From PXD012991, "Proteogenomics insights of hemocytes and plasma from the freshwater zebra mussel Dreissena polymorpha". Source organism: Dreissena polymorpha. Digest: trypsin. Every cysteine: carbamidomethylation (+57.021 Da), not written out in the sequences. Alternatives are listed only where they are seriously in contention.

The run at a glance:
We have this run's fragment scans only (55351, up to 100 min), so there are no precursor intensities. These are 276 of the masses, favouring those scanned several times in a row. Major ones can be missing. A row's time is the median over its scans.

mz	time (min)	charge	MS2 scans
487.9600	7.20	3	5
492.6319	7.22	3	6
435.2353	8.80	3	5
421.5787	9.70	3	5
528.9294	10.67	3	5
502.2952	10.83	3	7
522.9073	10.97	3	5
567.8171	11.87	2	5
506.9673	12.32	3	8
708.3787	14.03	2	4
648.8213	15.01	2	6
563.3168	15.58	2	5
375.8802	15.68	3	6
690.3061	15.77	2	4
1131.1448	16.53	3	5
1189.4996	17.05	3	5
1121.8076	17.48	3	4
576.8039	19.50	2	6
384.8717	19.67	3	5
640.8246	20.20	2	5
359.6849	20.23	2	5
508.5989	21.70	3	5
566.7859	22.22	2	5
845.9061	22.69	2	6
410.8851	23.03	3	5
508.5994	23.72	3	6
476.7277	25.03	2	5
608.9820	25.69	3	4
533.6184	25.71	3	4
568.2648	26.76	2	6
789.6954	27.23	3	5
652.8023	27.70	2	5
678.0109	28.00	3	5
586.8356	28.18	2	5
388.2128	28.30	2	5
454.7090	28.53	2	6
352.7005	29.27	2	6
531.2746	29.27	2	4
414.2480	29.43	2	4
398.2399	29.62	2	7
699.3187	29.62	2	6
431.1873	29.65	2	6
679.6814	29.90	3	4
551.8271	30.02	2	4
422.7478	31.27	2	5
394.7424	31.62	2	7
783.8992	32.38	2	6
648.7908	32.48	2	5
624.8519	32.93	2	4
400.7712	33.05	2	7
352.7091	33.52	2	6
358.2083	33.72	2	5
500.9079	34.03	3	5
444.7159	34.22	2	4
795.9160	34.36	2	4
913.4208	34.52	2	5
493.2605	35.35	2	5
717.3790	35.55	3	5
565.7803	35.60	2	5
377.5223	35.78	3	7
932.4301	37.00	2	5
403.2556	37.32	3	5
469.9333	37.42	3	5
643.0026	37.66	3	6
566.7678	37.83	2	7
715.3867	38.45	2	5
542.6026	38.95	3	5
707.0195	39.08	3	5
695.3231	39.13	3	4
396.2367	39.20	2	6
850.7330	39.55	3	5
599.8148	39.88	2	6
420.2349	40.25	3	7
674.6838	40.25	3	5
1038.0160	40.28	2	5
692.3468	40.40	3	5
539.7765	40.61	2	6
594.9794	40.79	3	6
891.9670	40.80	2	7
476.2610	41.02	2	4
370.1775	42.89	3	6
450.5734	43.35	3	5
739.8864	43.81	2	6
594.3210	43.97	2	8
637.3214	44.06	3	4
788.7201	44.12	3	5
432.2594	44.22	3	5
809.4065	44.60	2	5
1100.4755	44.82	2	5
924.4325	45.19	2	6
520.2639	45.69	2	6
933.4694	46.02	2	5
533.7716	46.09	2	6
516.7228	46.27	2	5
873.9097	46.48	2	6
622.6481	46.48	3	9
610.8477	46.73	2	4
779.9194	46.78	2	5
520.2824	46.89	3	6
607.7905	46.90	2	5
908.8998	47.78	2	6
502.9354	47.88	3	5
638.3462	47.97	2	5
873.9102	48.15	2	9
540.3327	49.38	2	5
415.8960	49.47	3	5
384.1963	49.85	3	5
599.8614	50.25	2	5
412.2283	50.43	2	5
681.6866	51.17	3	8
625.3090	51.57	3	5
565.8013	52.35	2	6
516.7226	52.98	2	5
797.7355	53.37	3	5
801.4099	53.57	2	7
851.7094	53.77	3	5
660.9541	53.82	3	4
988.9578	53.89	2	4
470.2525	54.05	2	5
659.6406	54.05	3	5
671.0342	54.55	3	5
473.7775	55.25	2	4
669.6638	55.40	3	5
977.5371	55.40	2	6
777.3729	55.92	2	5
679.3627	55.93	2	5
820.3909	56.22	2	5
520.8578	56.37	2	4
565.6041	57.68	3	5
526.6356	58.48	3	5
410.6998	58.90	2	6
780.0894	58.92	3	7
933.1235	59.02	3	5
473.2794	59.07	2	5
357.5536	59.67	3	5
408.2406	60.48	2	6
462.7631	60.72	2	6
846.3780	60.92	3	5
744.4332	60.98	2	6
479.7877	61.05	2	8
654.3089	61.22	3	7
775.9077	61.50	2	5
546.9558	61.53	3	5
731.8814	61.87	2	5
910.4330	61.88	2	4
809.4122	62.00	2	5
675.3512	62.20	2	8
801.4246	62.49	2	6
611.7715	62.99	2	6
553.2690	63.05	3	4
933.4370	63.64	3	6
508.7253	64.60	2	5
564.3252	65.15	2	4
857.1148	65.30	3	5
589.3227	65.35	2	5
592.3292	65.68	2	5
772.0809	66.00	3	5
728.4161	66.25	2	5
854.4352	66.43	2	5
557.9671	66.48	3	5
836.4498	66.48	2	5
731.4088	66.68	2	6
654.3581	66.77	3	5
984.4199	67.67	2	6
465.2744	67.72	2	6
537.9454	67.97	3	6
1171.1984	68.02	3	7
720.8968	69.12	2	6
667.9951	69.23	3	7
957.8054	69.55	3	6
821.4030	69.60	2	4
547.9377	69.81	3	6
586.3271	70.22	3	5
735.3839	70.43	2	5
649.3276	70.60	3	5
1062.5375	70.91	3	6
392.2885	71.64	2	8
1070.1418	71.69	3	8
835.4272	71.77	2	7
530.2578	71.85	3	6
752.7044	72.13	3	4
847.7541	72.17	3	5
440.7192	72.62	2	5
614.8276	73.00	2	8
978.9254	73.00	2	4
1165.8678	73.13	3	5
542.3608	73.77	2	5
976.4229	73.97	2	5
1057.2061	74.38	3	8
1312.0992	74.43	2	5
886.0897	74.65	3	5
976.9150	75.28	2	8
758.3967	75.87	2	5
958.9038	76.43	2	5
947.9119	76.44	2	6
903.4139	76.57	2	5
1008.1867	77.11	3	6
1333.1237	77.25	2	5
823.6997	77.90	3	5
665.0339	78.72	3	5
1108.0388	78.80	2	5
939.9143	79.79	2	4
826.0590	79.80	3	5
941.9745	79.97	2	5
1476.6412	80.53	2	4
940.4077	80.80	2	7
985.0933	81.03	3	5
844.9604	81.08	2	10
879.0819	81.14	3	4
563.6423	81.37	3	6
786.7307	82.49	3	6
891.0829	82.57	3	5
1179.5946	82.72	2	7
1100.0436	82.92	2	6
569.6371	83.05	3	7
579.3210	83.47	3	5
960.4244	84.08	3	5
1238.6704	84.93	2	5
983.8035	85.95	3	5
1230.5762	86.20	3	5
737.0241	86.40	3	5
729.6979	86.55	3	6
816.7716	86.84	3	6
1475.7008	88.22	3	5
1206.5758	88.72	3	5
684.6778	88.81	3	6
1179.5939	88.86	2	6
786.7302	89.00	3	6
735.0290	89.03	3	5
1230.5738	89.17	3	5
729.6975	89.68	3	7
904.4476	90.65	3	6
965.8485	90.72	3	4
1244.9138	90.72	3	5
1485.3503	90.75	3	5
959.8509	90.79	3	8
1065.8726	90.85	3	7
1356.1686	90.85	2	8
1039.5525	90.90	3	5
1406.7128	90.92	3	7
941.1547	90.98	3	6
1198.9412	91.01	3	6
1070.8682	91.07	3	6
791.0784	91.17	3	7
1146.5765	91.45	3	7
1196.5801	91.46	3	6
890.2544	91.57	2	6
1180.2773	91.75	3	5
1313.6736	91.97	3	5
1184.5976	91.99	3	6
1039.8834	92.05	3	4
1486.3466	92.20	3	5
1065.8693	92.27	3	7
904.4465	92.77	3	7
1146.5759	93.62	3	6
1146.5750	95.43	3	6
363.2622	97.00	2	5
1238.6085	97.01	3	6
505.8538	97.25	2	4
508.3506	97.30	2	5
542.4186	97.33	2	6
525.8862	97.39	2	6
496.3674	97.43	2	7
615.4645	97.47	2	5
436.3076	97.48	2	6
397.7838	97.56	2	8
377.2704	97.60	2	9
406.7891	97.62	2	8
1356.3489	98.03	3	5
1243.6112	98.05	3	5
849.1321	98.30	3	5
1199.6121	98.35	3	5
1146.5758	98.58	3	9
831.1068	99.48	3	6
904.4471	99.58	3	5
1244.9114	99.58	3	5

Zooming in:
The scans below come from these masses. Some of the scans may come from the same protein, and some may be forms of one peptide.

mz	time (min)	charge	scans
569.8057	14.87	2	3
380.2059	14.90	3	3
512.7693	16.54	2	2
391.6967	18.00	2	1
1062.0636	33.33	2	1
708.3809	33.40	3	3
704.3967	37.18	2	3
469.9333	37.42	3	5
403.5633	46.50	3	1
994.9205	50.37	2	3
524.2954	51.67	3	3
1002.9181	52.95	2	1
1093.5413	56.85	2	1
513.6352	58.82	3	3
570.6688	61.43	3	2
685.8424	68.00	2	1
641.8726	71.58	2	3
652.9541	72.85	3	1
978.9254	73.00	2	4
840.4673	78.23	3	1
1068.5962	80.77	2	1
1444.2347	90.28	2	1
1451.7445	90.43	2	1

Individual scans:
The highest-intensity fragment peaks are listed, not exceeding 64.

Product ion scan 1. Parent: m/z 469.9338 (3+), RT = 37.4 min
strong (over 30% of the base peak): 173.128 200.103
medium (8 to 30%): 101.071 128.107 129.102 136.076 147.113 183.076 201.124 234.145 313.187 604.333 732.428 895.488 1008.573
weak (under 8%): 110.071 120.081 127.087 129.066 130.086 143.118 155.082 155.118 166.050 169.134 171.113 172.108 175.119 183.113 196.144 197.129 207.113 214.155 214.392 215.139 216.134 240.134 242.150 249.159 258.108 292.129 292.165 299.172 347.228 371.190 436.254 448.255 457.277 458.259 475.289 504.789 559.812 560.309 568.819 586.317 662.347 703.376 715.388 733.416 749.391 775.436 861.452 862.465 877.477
Fragment ions: y1 +K at 147.113, y2 +S at 234.145, y3 +L at 347.228, y4 +Q at 475.289, y5 +E at 604.333, y6 +K at 732.428, y7 +Y at 895.488, y8 +L at 1008.573, y8(2+) at 504.789, y9(2+) +Q at 568.819, b2 +TV at 201.124, y1-H2O at 129.102, y1-NH3 at 130.086, y2-H2O at 216.134, y4-H2O at 457.277, y4-NH3 at 458.259, y5-H2O at 586.317, y7-H2O at 877.477, y9-H2O(2+) at 559.812, y9-NH3(2+) at 560.309, b2-H2O at 183.113, a2 at 173.128, int(VA-CO) at 143.118, int(VA) at 171.113, int(AQ-CO) at 172.108, int(AQ) at 200.103, int(QL-CO) at 214.155, int(QL) at 242.150, int(EQ) at 258.108, int(YK) at 292.165, int(VAQ) at 299.172, int(AQL) at 313.187, int(EQL) at 371.190, Q immonium at 101.071, Y immonium at 136.076
Interpretation: TVAQLYKEQLSK 99%
From: Myosin motor domain-containing protein (DPMN_026642, A0A9D4RDQ0)

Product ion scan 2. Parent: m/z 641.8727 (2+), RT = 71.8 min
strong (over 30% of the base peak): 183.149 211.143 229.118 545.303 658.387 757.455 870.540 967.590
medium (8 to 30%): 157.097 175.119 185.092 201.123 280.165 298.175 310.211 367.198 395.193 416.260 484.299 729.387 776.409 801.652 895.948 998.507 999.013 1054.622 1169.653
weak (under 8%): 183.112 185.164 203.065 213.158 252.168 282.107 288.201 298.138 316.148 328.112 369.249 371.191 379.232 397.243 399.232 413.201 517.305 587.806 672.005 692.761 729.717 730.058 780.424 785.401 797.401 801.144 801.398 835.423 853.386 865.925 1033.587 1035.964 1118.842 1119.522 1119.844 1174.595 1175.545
Fragment ions: y1 +R at 175.119, y2 +L at 288.201, y3 +Q at 416.260, y4 +E at 545.303, y5 +L at 658.387, y6 +V at 757.455, y6(2+) at 379.232, y7 +L at 870.540, y8 +P at 967.590, y8(2+) at 484.299, y9 +S at 1054.622, y10 +D at 1169.653, b2 +ID at 229.118, b3 +S at 316.148, b4 +P at 413.201, y3-NH3 at 399.232, b3-H2O at 298.138, b4-H2O at 395.193, a2 at 201.123, int(SP-CO) at 157.097, int(PL-CO) at 183.149, int(SP) at 185.092, int(LV-CO) at 185.164, int(DS) at 203.065, int(PL) at 211.143, int(LV) at 213.158, int(SPL-H2O) at 280.165, int(SPL) at 298.175, int(PLV) at 310.211, int(LEQ) at 371.191, int(SPLV) at 397.243
Interpretation: IDSPLVLEQLR 99%
From: Myosin motor domain-containing protein (DPMN_026642, A0A9D4RDQ0)

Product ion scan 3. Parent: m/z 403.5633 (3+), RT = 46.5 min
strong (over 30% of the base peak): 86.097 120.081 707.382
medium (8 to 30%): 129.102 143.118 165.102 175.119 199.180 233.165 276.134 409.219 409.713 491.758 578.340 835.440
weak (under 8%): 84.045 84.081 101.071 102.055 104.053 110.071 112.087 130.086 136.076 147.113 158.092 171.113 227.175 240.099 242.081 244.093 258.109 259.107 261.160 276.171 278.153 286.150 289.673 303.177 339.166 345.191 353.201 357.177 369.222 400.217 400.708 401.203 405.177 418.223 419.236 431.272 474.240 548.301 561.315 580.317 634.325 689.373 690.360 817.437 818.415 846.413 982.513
Fragment ions: y1 +R at 175.119, y2 +Q at 303.177, y3 +K at 431.272, y4 +F at 578.340, y4(2+) at 289.673, y5 +E at 707.382, y6 +Q at 835.440, y6(2+) at 418.223, y7 +F at 982.513, y7(2+) at 491.758, y8(2+) +L at 548.301, b2 +IL at 227.175, y1-NH3 at 158.092, y2-NH3 at 286.150, y4-NH3 at 561.315, y5-H2O at 689.373, y5-NH3 at 690.360, y5-H2O(2+) at 345.191, y6-H2O at 817.437, y6-NH3 at 818.415, y6-H2O(2+) at 409.219, y6-NH3(2+) at 409.713, a2 at 199.180, int(LF-CO) at 233.165, int(QE-H2O) at 240.099, int(QE) at 258.109, int(LF) at 261.160, int(FQ) at 276.134, int(FK) at 276.171, int(FQE) at 405.177, E-H2O immonium at 84.045, K-NH3 immonium at 84.081, L/I immonium at 86.097, Q immonium at 101.071, E immonium at 102.055, R-NH3 immonium at 112.087, F immonium at 120.081
Interpretation: ILFQEFKQR 99%
From: Myosin motor domain-containing protein (DPMN_026642, A0A9D4RDQ0)

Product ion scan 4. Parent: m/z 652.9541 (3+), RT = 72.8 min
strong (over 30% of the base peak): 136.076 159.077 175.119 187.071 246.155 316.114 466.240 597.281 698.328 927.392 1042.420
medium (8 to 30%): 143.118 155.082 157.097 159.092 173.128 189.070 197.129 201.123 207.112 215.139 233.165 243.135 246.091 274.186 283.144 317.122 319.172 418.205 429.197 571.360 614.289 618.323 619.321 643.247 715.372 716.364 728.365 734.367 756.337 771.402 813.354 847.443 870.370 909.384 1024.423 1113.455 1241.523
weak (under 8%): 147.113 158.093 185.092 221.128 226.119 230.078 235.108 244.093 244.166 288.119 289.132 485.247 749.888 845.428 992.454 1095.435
Fragment ions: y1 +R at 175.119, y3 +GS at 319.172, y4 +F at 466.240, y5 +M at 597.281, y6 +T at 698.328, y7 +D at 813.354, y8 +G at 870.370, y9 +G at 927.392, y10 +D at 1042.420, y11 +A at 1113.455, y13 +GA at 1241.523, b2 +DA at 187.071, b3 +E at 316.114, b4 +I at 429.197, y1-NH3 at 158.093, y9-H2O at 909.384, y10-H2O at 1024.423, a2 at 159.077, a3 at 288.119, int(VG) at 157.097, int(GM) at 189.070, int(EI-CO) at 215.139, int(DGG) at 230.078, int(EI) at 243.135, int(ADG) at 244.093, int(GMG) at 246.091
Interpretation: DAEIVGMGAADGGDTMFGSR 99%
From: Myosin motor domain-containing protein (DPMN_026642, A0A9D4RDQ0)

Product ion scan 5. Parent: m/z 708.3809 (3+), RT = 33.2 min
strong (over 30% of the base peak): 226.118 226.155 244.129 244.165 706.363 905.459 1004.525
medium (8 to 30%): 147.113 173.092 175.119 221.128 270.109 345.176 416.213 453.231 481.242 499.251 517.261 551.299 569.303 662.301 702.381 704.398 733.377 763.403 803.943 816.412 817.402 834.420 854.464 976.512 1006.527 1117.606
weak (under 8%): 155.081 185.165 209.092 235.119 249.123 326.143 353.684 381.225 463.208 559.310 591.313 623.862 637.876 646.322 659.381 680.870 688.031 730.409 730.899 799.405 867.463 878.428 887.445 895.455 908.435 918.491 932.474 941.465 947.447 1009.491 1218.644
Fragment ions: y1 +K at 147.113, y2 +P at 244.165, y3 +H at 381.225, y5 +ST at 569.303, y6 +H at 706.363, y6(2+) at 353.684, y7 +Q at 834.420, y8 +A at 905.459, y8(2+) at 453.231, y9 +V at 1004.525, y10 +L at 1117.606, y10(2+) at 559.310, y12(2+) +DK at 680.870, y13(2+) +V at 730.409, y14(2+) +F at 803.943, y15(2+) +T at 854.464, b2 +AT at 173.092, b4 +DK at 416.213, b5 +T at 517.261, b7 +FV at 763.403, b8 +D at 878.428, b9 +K at 1006.527, y2-H2O at 226.155, y5-H2O at 551.299, y6-NH3(2+) at 345.176, y7-H2O at 816.412, y7-NH3 at 817.402, y8-H2O at 887.445, b2-H2O at 155.081, b3-H2O at 270.109, b5-H2O at 499.251, b6-H2O at 646.322, precursor-H2O(3+) at 702.381, int(TF-CO) at 221.128, int(HP) at 235.119, int(DK) at 244.129, int(TF) at 249.123, int(HSTH) at 463.208
Interpretation: ATDKTFVDKLVAQHSTHPK 99%
From: Myosin motor domain-containing protein (DPMN_026642, A0A9D4RDQ0)

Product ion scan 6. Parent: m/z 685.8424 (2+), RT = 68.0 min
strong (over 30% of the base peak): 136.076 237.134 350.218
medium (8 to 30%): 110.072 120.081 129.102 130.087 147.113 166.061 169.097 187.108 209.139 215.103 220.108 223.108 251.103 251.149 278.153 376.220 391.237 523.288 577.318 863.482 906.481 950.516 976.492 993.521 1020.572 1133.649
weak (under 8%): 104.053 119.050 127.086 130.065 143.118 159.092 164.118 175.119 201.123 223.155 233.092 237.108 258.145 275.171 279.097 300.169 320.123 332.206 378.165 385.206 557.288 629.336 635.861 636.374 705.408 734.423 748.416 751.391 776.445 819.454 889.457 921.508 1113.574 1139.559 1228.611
Fragment ions: y1 +K at 147.113, y2 +M at 278.153, y3 +L at 391.237, y4 +W at 577.318, y5 +K(+43.01) at 748.416, y6 +A at 819.454, y7 +S at 906.481, y8 +S at 993.521, b2 +VD at 215.103, b3 +Y at 378.165, y1-H2O at 129.102, y1-NH3 at 130.087, y7-NH3 at 889.457, y8-NH3 at 976.492, y9-NH3 at 1139.559, a2 at 187.108, M immonium at 104.053, Y immonium at 136.076, W immonium at 159.092
Interpretation: VDYSSAK(+43.01)WLMK 90%
From: Myosin motor domain-containing protein (DPMN_026642, A0A9D4RDQ0)

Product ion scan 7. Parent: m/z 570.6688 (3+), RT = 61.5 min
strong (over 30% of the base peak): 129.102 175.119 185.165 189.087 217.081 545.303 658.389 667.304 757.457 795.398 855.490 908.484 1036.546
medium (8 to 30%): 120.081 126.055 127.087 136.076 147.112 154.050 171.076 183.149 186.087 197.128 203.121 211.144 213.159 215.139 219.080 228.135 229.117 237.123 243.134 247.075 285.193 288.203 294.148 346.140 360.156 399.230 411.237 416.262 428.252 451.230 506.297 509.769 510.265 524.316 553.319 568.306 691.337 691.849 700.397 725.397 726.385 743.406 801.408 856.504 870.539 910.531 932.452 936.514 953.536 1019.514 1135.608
Against scan 2, the neutral mass is about 427.25 Da heavier. The peaks in common include scan 2's y1, y2, y3, y4, y5, y6 and y7. Shifted by that mass: that scan's b3 to 743.406 (b7 here).
Fragment ions: y1 +R at 175.119, y2 +L at 288.203, y3 +Q at 416.262, y4 +E at 545.303, y5 +L at 658.389, y6 +V at 757.457, y7 +L at 870.539, b7 at 743.406, b9 +PL at 953.536, y3-NH3 at 399.230, b4-NH3 at 411.237, b5-NH3 at 524.316, b7-H2O at 725.397, b7-NH3 at 726.385, b9-NH3 at 936.514
Interpretation: KAGK(+43.01)IDSPLVLEQLR 85%
From: Myosin motor domain-containing protein (DPMN_026642, A0A9D4RDQ0)

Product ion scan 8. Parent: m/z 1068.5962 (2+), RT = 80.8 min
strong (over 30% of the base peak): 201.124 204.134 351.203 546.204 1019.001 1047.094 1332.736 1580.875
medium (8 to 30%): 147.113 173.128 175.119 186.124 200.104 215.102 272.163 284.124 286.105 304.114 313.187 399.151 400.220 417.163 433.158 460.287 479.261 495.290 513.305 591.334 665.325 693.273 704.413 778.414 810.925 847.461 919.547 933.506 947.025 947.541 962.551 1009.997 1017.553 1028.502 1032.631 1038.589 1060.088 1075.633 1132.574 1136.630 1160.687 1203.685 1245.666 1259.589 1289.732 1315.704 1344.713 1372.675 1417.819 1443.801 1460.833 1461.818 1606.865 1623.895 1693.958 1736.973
Against scan 1, the neutral mass is about 728.40 Da heavier. The peaks in common include scan 1's b2. Shifted by that mass: scan 1's y2 to 962.551 (y8 here), y3 to 1075.633 (y9 here), y4 to 1203.685 (y10 here), y5 to 1332.736 (y11 here), y6 to 1460.833 (y12 here).
Fragment ions: y1 +R at 175.119, y4 +ATL at 460.287, y5 +M at 591.334, y6 +L at 704.413, y8 +SK(+43.01) at 962.551, y9 +L at 1075.633, y10 +Q at 1203.685, y11 +E at 1332.736, y12 +K at 1460.833, y13 +Y at 1623.895, y14 +L at 1736.973, b2 +TV at 201.124, b3 +A at 272.163, b4 +Q at 400.220, b5 +L at 513.305, b8 +YKE at 933.506, y11-NH3 at 1315.704, y12-NH3 at 1443.801, y13-NH3 at 1606.865, b5-H2O at 495.290, a2 at 173.128, precursor-NH3(2+) at 1060.088, int(AQL) at 313.187
Interpretation: TVAQLYKEQLSK(+43.01)LMATLR 70%; TVAQLYK(+43.01)EQLSKLMATLR 15%
From: Myosin motor domain-containing protein (DPMN_026642, A0A9D4RDQ0)

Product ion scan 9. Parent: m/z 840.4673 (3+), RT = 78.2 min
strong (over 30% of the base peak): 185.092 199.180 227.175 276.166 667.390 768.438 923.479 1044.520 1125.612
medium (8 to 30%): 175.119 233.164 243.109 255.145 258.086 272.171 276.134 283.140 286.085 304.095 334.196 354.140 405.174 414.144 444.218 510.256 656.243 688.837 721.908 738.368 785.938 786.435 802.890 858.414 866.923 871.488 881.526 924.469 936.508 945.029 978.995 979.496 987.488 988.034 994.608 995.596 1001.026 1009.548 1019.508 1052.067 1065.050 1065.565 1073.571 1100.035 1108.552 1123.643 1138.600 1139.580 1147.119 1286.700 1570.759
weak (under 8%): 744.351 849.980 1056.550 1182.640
Against scan 3, this peptide measures about 1310.71 Da heavier. The peaks in common include that scan's b2 and y1. Moved by the same mass, divided by the ion's charge: scan 3's y4(2+) to 945.029 (y15(2+) here), y6(2+) to 1073.571 (y17(2+) here), y7(2+) to 1147.119 (y18(2+) here).
Fragment ions: y1 +R at 175.119, y2 +P at 272.171, y6 at 667.390, y6(2+) at 334.196, y7 +T at 768.438, y8 +L at 881.526, y9 +I at 994.608, y10 +E at 1123.643, y11 +Y at 1286.700, y12(2+) +R at 721.908, y13(2+) +Q at 785.938, y14(2+) +K(+43.01) at 871.488, y15(2+) +F at 945.029, y16(2+) +E at 1009.548, y17(2+) +Q at 1073.571, y18(2+) +F at 1147.119, b2 +IL at 227.175, y2-NH3 at 255.145, y15-NH3(2+) at 936.508, y16-NH3(2+) at 1001.026, y17-NH3(2+) at 1065.050, y18-NH3(2+) at 1138.600, a2 at 199.180, int(FQ) at 276.134, int(PNA) at 283.140, int(FQE) at 405.174, y13(2+) isotope at 786.435
Interpretation: ILFQEFK(+43.01)QRYEILTPNAIPR 90%
From: Myosin motor domain-containing protein (DPMN_026642, A0A9D4RDQ0)

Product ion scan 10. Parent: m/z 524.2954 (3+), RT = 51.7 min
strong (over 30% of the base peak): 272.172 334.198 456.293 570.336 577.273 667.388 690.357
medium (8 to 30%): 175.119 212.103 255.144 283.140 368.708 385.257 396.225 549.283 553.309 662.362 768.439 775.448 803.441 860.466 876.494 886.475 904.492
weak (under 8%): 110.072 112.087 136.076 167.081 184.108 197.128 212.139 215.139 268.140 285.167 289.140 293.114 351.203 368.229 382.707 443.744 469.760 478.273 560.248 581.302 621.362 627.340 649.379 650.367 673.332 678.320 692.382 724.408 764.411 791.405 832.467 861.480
Against scan 9, the neutral mass is about 948.52 Da lighter. Recurring here: that scan's y1, y2, y6, y6(2+) and y7.
Fragment ions: y1 +R at 175.119, y2 +P at 272.172, y3 +I at 385.257, y4 +A at 456.293, y5 +N at 570.336, y6 +P at 667.388, y6(2+) at 334.198, y7 +T at 768.439, b2 +QR at 285.167, b4 +YE at 577.273, b4(2+) at 289.140, b5 +I at 690.357, b6 +L at 803.441, b7 +T at 904.492, y2-NH3 at 255.144, y3-NH3 at 368.229, y5-NH3 at 553.309, b2-NH3 at 268.140, b4-NH3 at 560.248, b5-NH3 at 673.332, b7-H2O at 886.475, b7-H2O(2+) at 443.744, a5 at 662.362, a6 at 775.448, a7 at 876.494, int(PN-CO) at 184.108, int(LT-H2O) at 197.128, int(PN) at 212.103, int(LT) at 215.139, int(PNA) at 283.140, int(YE) at 293.114, int(PNAI) at 396.225, R-NH3 immonium at 112.087, Y immonium at 136.076
Interpretation: QRYEILTPNAIPR 99%
From: Myosin motor domain-containing protein (DPMN_026642, A0A9D4RDQ0)

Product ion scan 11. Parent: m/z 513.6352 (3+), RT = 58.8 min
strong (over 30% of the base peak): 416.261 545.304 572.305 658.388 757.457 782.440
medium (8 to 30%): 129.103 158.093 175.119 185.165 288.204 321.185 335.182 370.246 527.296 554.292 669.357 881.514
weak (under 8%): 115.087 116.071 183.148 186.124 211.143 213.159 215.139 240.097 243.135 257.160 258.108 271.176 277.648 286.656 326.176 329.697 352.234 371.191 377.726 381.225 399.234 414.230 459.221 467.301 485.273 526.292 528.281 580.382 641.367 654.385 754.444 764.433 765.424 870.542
Against scan 2, this peptide measures about 256.15 Da heavier. The peaks in common include that scan's y1, y2, y3, y4, y5, y6 and y7. Moved by the same mass: that scan's b2 to 485.273 (b5 here), b3 to 572.305 (b6 here), b4 to 669.357 (b7 here).
Fragment ions: y1 +R at 175.119, y2 +L at 288.204, y3 +Q at 416.261, y4 +E at 545.304, y5 +L at 658.388, y5(2+) at 329.697, y6 +V at 757.457, y7 +L at 870.542, b3 +AGK at 257.160, b4 +I at 370.246, b5 +D at 485.273, b6 +S at 572.305, b6(2+) at 286.656, b7 +P at 669.357, b7(2+) at 335.182, b8 +L at 782.440, b9 +V at 881.514, y1-NH3 at 158.093, y2-NH3 at 271.176, y3-NH3 at 399.234, y4-H2O at 527.296, y4-NH3 at 528.281, y5-NH3 at 641.367, y5-NH3(2+) at 321.185, b4-H2O at 352.234, b6-H2O at 554.292, b6-H2O(2+) at 277.648, b7-H2O(2+) at 326.176, b8-H2O at 764.433, a8 at 754.444, int(PL-CO) at 183.148, int(LV-CO) at 185.165, int(GK) at 186.124, int(PL) at 211.143, int(LV) at 213.159, int(LE-CO) at 215.139, int(EQ-H2O) at 240.097, int(LE) at 243.135, int(EQ) at 258.108, int(LEQ) at 371.191
Interpretation: AGKIDSPLVLEQLR 99%
From: Myosin motor domain-containing protein (DPMN_026642, A0A9D4RDQ0)

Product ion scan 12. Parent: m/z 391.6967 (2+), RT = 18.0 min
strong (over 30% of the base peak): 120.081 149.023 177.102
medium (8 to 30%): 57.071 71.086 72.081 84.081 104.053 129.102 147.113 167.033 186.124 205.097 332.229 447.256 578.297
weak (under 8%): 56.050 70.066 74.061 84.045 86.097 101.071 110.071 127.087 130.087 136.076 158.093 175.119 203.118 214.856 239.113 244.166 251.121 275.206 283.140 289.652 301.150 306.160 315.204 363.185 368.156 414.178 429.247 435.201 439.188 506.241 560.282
Fragment ions: y1 +K at 147.113, y2 +K at 275.206, y3 +G at 332.229, y4 +D at 447.256, y5 +M at 578.297, y5(2+) at 289.652, y6(2+) +F at 363.185, b2 +GF at 205.097, y1-H2O at 129.102, y1-NH3 at 130.087, y3-NH3 at 315.204, y4-H2O at 429.247, y5-H2O at 560.282, a2 at 177.102, int(GK) at 186.124, int(DGK) at 301.150, K-NH3 immonium at 84.081, M immonium at 104.053, F immonium at 120.081
Interpretation: GFMDGKK 99%
From: Myosin motor domain-containing protein (DPMN_026642, A0A9D4RDQ0)

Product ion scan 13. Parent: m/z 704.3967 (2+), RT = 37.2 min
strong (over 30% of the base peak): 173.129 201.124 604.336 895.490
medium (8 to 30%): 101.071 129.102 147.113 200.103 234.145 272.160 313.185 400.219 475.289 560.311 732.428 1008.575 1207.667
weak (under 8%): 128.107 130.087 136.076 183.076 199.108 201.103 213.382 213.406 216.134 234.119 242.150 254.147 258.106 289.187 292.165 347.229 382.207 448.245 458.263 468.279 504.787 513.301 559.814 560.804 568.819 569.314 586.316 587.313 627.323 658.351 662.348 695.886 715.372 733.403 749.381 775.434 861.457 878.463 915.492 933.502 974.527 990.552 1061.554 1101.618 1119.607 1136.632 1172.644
Same neutral mass as scan 1, in a different charge state and at about the same time. The peaks in common include scan 1's y3, y4, y5, y6, y7, y8, y8(2+) and y9(2+).
Fragment ions: y1 +K at 147.113, y2 +S at 234.145, y3 +L at 347.229, y4 +Q at 475.289, y5 +E at 604.336, y6 +K at 732.428, y7 +Y at 895.490, y7(2+) at 448.245, y8 +L at 1008.575, y8(2+) at 504.787, y9 +Q at 1136.632, y9(2+) at 568.819, y10 +A at 1207.667, b2 +TV at 201.124, b3 +A at 272.160, b4 +Q at 400.219, b5 +L at 513.301, b8 +YKE at 933.502, b9 +Q at 1061.554, y1-H2O at 129.102, y1-NH3 at 130.087, y2-H2O at 216.134, y4-NH3 at 458.263, y5-H2O at 586.316, y7-NH3 at 878.463, y8-H2O at 990.552, y9-NH3 at 1119.607, y9-H2O(2+) at 559.814, y9-NH3(2+) at 560.311, b3-H2O at 254.147, b4-H2O at 382.207, b6-H2O at 658.351, b8-H2O at 915.492, a2 at 173.129, precursor-NH3(2+) at 695.886, int(AQ) at 200.103, int(QL) at 242.150, int(EQ) at 258.106, int(YK) at 292.165, int(AQL) at 313.185, Q immonium at 101.071, Y immonium at 136.076
Interpretation: TVAQLYKEQLSK 99%
From: Myosin motor domain-containing protein (DPMN_026642, A0A9D4RDQ0)

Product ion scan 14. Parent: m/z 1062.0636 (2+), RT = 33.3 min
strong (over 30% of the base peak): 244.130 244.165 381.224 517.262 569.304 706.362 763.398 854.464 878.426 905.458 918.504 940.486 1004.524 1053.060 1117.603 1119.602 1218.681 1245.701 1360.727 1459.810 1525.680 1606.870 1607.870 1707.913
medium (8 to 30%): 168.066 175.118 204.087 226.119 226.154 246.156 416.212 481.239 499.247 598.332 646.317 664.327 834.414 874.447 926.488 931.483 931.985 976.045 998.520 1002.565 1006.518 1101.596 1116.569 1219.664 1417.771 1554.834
Same neutral mass as scan 5, at another charge and at about the same time. The peaks in common include that scan's y3, y5, y6, y7, y8, y9, y10 and y15(2+).
Fragment ions: y2 +PK at 244.165, y3 +H at 381.224, y5 +ST at 569.304, y6 +H at 706.362, y7 +Q at 834.414, y8 +A at 905.458, y9 +V at 1004.524, y10 +L at 1117.603, y11 +K at 1245.701, y12 +D at 1360.727, y13 +V at 1459.810, y14 +F at 1606.870, y15 +T at 1707.913, y15(2+) at 854.464, y16(2+) +K at 918.504, b4 at 416.212, b5 +T at 517.262, b6 +F at 664.327, b7 +V at 763.398, b8 +D at 878.426, b9 +K at 1006.518, b10 +L at 1119.602, b11 +V at 1218.681, b13 +AQ at 1417.771, b14 +H at 1554.834, b17(2+) +STH at 940.486, y2-H2O at 226.154, b5-H2O at 499.247, b6-H2O at 646.317, b10-H2O at 1101.596, b17-H2O(2+) at 931.483, b17-NH3(2+) at 931.985, precursor-H2O(2+) at 1053.060, int(DK) at 244.130, y14 isotope at 1607.870
Interpretation: ATDKTFVDKLVAQHSTHPK 99%
From: Myosin motor domain-containing protein (DPMN_026642, A0A9D4RDQ0)

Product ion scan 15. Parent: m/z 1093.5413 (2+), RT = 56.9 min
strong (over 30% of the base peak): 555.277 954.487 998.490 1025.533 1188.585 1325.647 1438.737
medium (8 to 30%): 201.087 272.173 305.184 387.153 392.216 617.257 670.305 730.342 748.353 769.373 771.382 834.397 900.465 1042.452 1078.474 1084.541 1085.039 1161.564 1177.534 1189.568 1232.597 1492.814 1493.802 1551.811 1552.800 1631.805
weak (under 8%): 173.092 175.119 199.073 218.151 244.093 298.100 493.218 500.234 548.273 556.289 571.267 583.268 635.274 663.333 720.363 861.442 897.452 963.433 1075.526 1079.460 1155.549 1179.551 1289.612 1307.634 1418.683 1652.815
Fragment ions: y2 +AK at 218.151, y3 +S at 305.184, y4 +S at 392.216, y5 +Y at 555.277, y6 +D at 670.305, y7 +V at 769.373, y8 +K at 897.452, y9 +G at 954.487, y10 +A at 1025.533, y11 +Y at 1188.585, y12 +H at 1325.647, y12(2+) at 663.333, y13 +I at 1438.737, y14 +L at 1551.811, y16(2+) +FT at 900.465, b2 +AE at 201.087, b4 +AD at 387.153, b6 +FT at 635.274, b7 +L at 748.353, b8 +I at 861.442, b9 +H at 998.490, b10 +Y at 1161.564, b11 +A at 1232.597, b12 +G at 1289.612, b15 +KVD at 1631.805, y12-H2O at 1307.634, b6-H2O at 617.257, b7-H2O at 730.342, a2 at 173.092, precursor-H2O(2+) at 1084.541, precursor-NH3(2+) at 1085.039
Interpretation: AEADFTLIHYAGKVDYSSAK 99%
From: Myosin motor domain-containing protein (DPMN_026642, A0A9D4RDQ0)

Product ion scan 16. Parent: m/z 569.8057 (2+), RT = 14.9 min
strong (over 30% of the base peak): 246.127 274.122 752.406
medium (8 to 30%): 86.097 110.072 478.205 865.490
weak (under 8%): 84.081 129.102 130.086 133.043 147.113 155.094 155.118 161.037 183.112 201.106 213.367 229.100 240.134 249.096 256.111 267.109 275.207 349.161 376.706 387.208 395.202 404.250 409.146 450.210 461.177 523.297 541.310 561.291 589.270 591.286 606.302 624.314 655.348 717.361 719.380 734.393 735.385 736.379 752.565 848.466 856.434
Fragment ions: y1 +K at 147.113, y2 +K at 275.207, y3 +E at 404.250, y4 +H at 541.310, y5 +N at 655.348, y6 +P at 752.406, y6(2+) at 376.706, y7 +I at 865.490, b2 +CI at 274.122, b3 +I at 387.208, y1-H2O at 129.102, y1-NH3 at 130.086, y4-H2O at 523.297, y6-H2O at 734.393, y6-NH3 at 735.385, y7-NH3 at 848.466, b2-H2O at 256.111, a1 at 133.043, a2 at 246.127, precursor-NH3(2+) at 561.291, int(HE-H2O) at 249.096, int(HE) at 267.109, int(PNH) at 349.161, int(HEK) at 395.202, int(PNHE) at 478.205, int(PNHEK) at 606.302, K-NH3 immonium at 84.081, L/I immonium at 86.097, H immonium at 110.072
Interpretation: CIIPNHEKK 99%
From: Myosin motor domain-containing protein (DPMN_026642, A0A9D4RDQ0)

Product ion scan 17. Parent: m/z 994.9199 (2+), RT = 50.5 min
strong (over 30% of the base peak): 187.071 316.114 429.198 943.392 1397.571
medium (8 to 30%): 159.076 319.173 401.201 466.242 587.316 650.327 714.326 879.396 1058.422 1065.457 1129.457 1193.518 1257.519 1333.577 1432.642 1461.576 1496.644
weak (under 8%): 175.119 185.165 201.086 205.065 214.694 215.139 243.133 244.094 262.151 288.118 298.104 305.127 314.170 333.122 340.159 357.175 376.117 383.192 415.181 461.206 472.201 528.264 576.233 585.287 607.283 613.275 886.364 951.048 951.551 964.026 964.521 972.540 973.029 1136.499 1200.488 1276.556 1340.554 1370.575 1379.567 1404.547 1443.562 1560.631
Relative to scan 4, the neutral mass is about 31.98 Da heavier. The peaks in common include that scan's b2, b3, b4, y1, y3 and y4.
Fragment ions: y1 +R at 175.119, y2 +S at 262.151, y3 +G at 319.173, y4 +F at 466.242, y5 +M(+15.99) at 613.275, y6 +T at 714.326, y8 +GD at 886.364, y9 +G at 943.392, y10 +D at 1058.422, y11 +A at 1129.457, y12 +A at 1200.488, y13 +G at 1257.519, y14 +M(+15.99) at 1404.547, y15 +G at 1461.576, y16 +V at 1560.631, b2 +DA at 187.071, b3 +E at 316.114, b4 +I at 429.198, b5 +V at 528.264, b6 +G at 585.287, y6-CH4SO at 650.327, y9-CH4SO at 879.396, y11-CH4SO at 1065.457, y12-CH4SO at 1136.499, y13-CH4SO at 1193.518, y14-CH4SO at 1340.554, y15-CH4SO at 1397.571, y15-H2O at 1443.562, y16-CH4SO at 1496.644, b3-H2O at 298.104, a2 at 159.076, a3 at 288.118, a4 at 401.201, int(AE) at 201.086, int(GM(+15.99)) at 205.065, int(EI-CO) at 215.139, int(EI) at 243.133, int(ADG) at 244.094, int(AEI) at 314.170, int(GM(+15.99)GA) at 333.122
Interpretation: DAEIVGM(+15.99)GAADGGDTM(+15.99)FGSR 99%
From: Myosin motor domain-containing protein (DPMN_026642, A0A9D4RDQ0)

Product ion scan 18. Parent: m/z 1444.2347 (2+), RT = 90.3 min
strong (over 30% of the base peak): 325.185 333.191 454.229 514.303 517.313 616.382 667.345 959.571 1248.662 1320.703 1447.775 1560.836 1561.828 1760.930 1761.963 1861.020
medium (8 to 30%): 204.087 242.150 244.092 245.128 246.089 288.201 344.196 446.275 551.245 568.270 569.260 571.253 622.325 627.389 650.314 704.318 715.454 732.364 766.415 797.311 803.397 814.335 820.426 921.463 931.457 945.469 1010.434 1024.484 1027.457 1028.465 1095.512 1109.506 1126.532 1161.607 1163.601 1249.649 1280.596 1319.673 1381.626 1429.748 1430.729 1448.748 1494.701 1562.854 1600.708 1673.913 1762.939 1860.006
Fragment ions: y2 +WK at 333.191, y3 +I at 446.275, y4 +A at 517.313, y5 +V at 616.382, y6 +V at 715.454, y8 +PF at 959.571, y10 +SD at 1161.607, y11 +S at 1248.662, y13 +QA at 1447.775, y14 +L at 1560.836, y15 +L at 1673.913, y16 +S at 1760.930, y17 +V at 1860.006, b2 +NM at 246.089, b5 +DPL at 571.253, b7 +NE at 814.335, b9 +NV at 1027.457, b10 +V at 1126.532, y13-H2O at 1429.748, y13-NH3 at 1430.729, b7-NH3 at 797.311, b9-NH3 at 1010.434, b10-NH3 at 1109.506, int(LQ) at 242.150, int(NE) at 244.092, int(PF) at 245.128, int(PLN) at 325.185, int(PFV) at 344.196, int(PLNE) at 454.229, int(PFVVA) at 514.303, int(PLNEN) at 568.270, int(PFVVAI) at 627.389, b9 isotope at 1028.465, y14 isotope at 1561.828, y17 isotope at 1861.020
Interpretation: NMDPLNENVVSLLQASSDPFVVAIWK picked at isotope +1 75%
From: Myosin motor domain-containing protein (DPMN_026642, A0A9D4RDQ0), if the peptide is right

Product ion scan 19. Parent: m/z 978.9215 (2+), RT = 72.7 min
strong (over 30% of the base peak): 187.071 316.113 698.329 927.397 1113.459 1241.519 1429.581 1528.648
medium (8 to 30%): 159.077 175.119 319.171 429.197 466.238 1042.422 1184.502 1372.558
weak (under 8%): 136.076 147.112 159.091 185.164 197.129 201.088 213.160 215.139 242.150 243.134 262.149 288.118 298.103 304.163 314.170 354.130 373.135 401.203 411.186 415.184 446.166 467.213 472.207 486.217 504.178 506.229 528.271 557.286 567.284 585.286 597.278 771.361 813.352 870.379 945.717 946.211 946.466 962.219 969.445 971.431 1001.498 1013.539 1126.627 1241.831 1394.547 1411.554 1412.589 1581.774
The same neutral mass as scan 4, at another charge and at about the same time. The peaks in common include scan 4's y5, y6, y7, y8, y9, y10, y11 and y13.
Fragment ions: y1 +R at 175.119, y2 +S at 262.149, y3 +G at 319.171, y4 +F at 466.238, y5 +M at 597.278, y6 +T at 698.329, y7 +D at 813.352, y8 +G at 870.379, y9 +G at 927.397, y10 +D at 1042.422, y11 +A at 1113.459, y12 +A at 1184.502, y13 +G at 1241.519, y14 +M at 1372.558, y15 +G at 1429.581, y16 +V at 1528.648, b2 +DA at 187.071, b3 +E at 316.113, b4 +I at 429.197, b5 +V at 528.271, b6 +G at 585.286, b3-H2O at 298.103, b4-H2O at 411.186, a2 at 159.077, a3 at 288.118, a4 at 401.203, int(IV-CO) at 185.164, int(AE) at 201.088, int(IV) at 213.160, int(EI-CO) at 215.139, int(EI) at 243.134, int(AEI) at 314.170
Interpretation: DAEIVGMGAADGGDTMFGSR 99%
From: Myosin motor domain-containing protein (DPMN_026642, A0A9D4RDQ0)

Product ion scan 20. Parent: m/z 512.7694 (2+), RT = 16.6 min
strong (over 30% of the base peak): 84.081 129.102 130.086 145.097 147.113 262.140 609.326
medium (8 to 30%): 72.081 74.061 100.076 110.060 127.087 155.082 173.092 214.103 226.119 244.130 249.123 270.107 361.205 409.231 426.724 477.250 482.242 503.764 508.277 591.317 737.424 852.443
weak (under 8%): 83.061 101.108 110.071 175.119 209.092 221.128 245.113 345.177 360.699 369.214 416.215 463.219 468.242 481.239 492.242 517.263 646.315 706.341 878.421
Relative to scan 14, this peptide measures about 1098.59 Da lighter. Shared peaks include that scan's b4, b5 and b8. Moved by the same mass, divided by the ion's charge: scan 14's y11 to 147.113 (y1 here), y12 to 262.140 (y2 here), y14 to 508.277 (y4 here), y15 to 609.326 (y5 here), y16(2+) to 369.214 (y6(2+) here).
Fragment ions: y1 +K at 147.113, y2 +D at 262.140, y3 +V at 361.205, y4 +F at 508.277, y5 +T at 609.326, y6 +K at 737.424, y6(2+) at 369.214, y7 +D at 852.443, y7(2+) at 426.724, y8(2+) +T at 477.250, b2 +AT at 173.092, b4 +DK at 416.215, b5 +T at 517.263, b8 +FVD at 878.421, y1-H2O at 129.102, y1-NH3 at 130.086, y2-H2O at 244.130, y2-NH3 at 245.113, y5-H2O at 591.317, y6-NH3(2+) at 360.699, y8-H2O(2+) at 468.242, b2-H2O at 155.082, b3-H2O at 270.107, b6-H2O at 646.315, a2 at 145.097, precursor-H2O(2+) at 503.764, int(TF-CO) at 221.128, int(TF) at 249.123, int(TDK) at 345.177, int(TFVD) at 463.219, int(DKTF) at 492.242, V immonium at 72.081, T immonium at 74.061, K-NH3 immonium at 84.081, K immonium at 101.108
Interpretation: ATDKTFVDK 99%
From: Myosin motor domain-containing protein (DPMN_026642, A0A9D4RDQ0)

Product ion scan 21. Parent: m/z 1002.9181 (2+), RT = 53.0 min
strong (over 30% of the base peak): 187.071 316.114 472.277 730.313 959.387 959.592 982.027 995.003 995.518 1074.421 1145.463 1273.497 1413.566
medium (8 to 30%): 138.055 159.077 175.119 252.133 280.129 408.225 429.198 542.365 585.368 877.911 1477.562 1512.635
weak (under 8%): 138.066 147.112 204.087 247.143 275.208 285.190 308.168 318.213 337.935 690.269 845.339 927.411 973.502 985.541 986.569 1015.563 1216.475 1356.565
Against scan 17, this peptide measures about 16.00 Da heavier. The peaks in common include that scan's b2, b3, b4 and y1. Shifted by that mass: that scan's y6 to 730.313, y9 to 959.387, y10 to 1074.421, y11 to 1145.463, y12 to 1216.475.
Fragment ions: y1 +R at 175.119, y6 at 730.313, y7 +D at 845.339, y9 +GG at 959.387, y10 +D at 1074.421, y11 +A at 1145.463, y12 +A at 1216.475, y13 +G at 1273.497, y15 +GM(+15.99) at 1477.562, b2 +DA at 187.071, b3 +E at 316.114, b4 +I at 429.198, y15-CH4SO at 1413.566, y16-CH4SO at 1512.635, a2 at 159.077
Interpretation: DAEIVGM(+15.99)GAADGGDTM(+31.99)FGSR 85%
From: Myosin motor domain-containing protein (DPMN_026642, A0A9D4RDQ0)

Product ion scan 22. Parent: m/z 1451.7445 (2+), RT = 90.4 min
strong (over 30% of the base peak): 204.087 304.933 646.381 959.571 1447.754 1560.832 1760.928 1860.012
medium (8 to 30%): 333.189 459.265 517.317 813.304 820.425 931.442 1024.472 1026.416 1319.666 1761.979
Fragment ions: y2 +WK at 333.189, y4 +AI at 517.317, y8 at 959.571, y12 at 1319.666, y13 +Q at 1447.754, y14 +L at 1560.832, y16 +SL at 1760.928, y17 +V at 1860.012, b7-NH3 at 813.304, b9-NH3 at 1026.416
Interpretation: NM(+15.99)DPLNENVVSLLQASSDPFVVAIWK 90%
From: Myosin motor domain-containing protein (DPMN_026642, A0A9D4RDQ0)

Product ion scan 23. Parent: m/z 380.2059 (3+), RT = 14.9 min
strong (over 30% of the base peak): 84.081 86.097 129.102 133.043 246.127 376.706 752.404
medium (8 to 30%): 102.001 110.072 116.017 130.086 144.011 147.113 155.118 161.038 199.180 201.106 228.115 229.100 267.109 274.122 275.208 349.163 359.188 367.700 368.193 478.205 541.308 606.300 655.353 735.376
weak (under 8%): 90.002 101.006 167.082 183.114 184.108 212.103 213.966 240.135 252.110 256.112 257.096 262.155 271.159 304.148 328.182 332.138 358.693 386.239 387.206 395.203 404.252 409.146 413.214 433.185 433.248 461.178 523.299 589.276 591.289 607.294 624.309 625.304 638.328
Same neutral mass as scan 16, at another charge and at about the same time. Shared peaks include that scan's b3, y1, y2, y3, y4, y5, y6 and y6(2+).
Fragment ions: y1 +K at 147.113, y2 +K at 275.208, y3 +E at 404.252, y4 +H at 541.308, y4(2+) at 271.159, y5 +N at 655.353, y5(2+) at 328.182, y6 +P at 752.404, y6(2+) at 376.706, y7(2+) +I at 433.248, b2 +CI at 274.122, b3 +I at 387.206, y1-H2O at 129.102, y1-NH3 at 130.086, y3-H2O at 386.239, y4-H2O at 523.299, y4-H2O(2+) at 262.155, y5-NH3 at 638.328, y6-NH3 at 735.376, y6-H2O(2+) at 367.700, y6-NH3(2+) at 368.193, b2-H2O at 256.112, a1 at 133.043, a2 at 246.127, int(PN-CO) at 184.108, int(PN) at 212.103, int(NH) at 252.110, int(HE) at 267.109, int(PNH) at 349.163, int(HEK) at 395.203, int(PNHE) at 478.205, int(PNHEK) at 606.300, K-NH3 immonium at 84.081, L/I immonium at 86.097, H immonium at 110.072
Interpretation: CIIPNHEKK 99%
From: Myosin motor domain-containing protein (DPMN_026642, A0A9D4RDQ0)

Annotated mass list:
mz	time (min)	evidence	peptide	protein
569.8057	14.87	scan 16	CIIPNHEKK	Myosin motor domain-containing protein (A0A9D4RDQ0)
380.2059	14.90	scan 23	CIIPNHEKK	Myosin motor domain-containing protein (A0A9D4RDQ0)
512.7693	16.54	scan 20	ATDKTFVDK	Myosin motor domain-containing protein (A0A9D4RDQ0)
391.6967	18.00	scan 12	GFMDGKK	Myosin motor domain-containing protein (A0A9D4RDQ0)
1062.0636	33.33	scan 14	ATDKTFVDKLVAQHSTHPK	Myosin motor domain-containing protein (A0A9D4RDQ0)
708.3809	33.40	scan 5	ATDKTFVDKLVAQHSTHPK	Myosin motor domain-containing protein (A0A9D4RDQ0)
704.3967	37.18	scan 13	TVAQLYKEQLSK	Myosin motor domain-containing protein (A0A9D4RDQ0)
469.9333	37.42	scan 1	TVAQLYKEQLSK	Myosin motor domain-containing protein (A0A9D4RDQ0)
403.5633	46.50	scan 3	ILFQEFKQR	Myosin motor domain-containing protein (A0A9D4RDQ0)
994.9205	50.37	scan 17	DAEIVGM(+15.99)GAADGGDTM(+15.99)FGSR	Myosin motor domain-containing protein (A0A9D4RDQ0)
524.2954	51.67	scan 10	QRYEILTPNAIPR	Myosin motor domain-containing protein (A0A9D4RDQ0)
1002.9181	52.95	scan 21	DAEIVGM(+15.99)GAADGGDTM(+31.99)FGSR	Myosin motor domain-containing protein (A0A9D4RDQ0)
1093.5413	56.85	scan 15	AEADFTLIHYAGKVDYSSAK	Myosin motor domain-containing protein (A0A9D4RDQ0)
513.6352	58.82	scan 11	AGKIDSPLVLEQLR	Myosin motor domain-containing protein (A0A9D4RDQ0)
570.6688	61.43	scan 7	KAGK(+43.01)IDSPLVLEQLR	Myosin motor domain-containing protein (A0A9D4RDQ0)
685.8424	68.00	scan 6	VDYSSAK(+43.01)WLMK	Myosin motor domain-containing protein (A0A9D4RDQ0)
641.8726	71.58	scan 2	IDSPLVLEQLR	Myosin motor domain-containing protein (A0A9D4RDQ0)
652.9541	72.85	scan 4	DAEIVGMGAADGGDTMFGSR	Myosin motor domain-containing protein (A0A9D4RDQ0)
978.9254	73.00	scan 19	DAEIVGMGAADGGDTMFGSR	Myosin motor domain-containing protein (A0A9D4RDQ0)
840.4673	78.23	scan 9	ILFQEFK(+43.01)QRYEILTPNAIPR	Myosin motor domain-containing protein (A0A9D4RDQ0)
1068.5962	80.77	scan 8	TVAQLYKEQLSK(+43.01)LMATLR (site uncertain)	Myosin motor domain-containing protein (A0A9D4RDQ0)
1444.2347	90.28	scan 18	NMDPLNENVVSLLQASSDPFVVAIWK picked at isotope +1 (uncertain)	Myosin motor domain-containing protein (A0A9D4RDQ0), if the peptide is right
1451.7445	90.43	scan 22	NM(+15.99)DPLNENVVSLLQASSDPFVVAIWK	Myosin motor domain-containing protein (A0A9D4RDQ0)

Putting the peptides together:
- Scans 1, 2, 3, 4, 5, 6, 7, 8, 9, 10, 11, 12, 13, 14, 15, 16, 17, 19, 20, 21, 22 and 23: 16 peptides of Myosin motor domain-containing protein (DPMN_026642, A0A9D4RDQ0). These scans cover residues 442-460, 468-537, 545-562, 571-593 and 612-638 of its 1856 residues. Scan 18 may belong here too.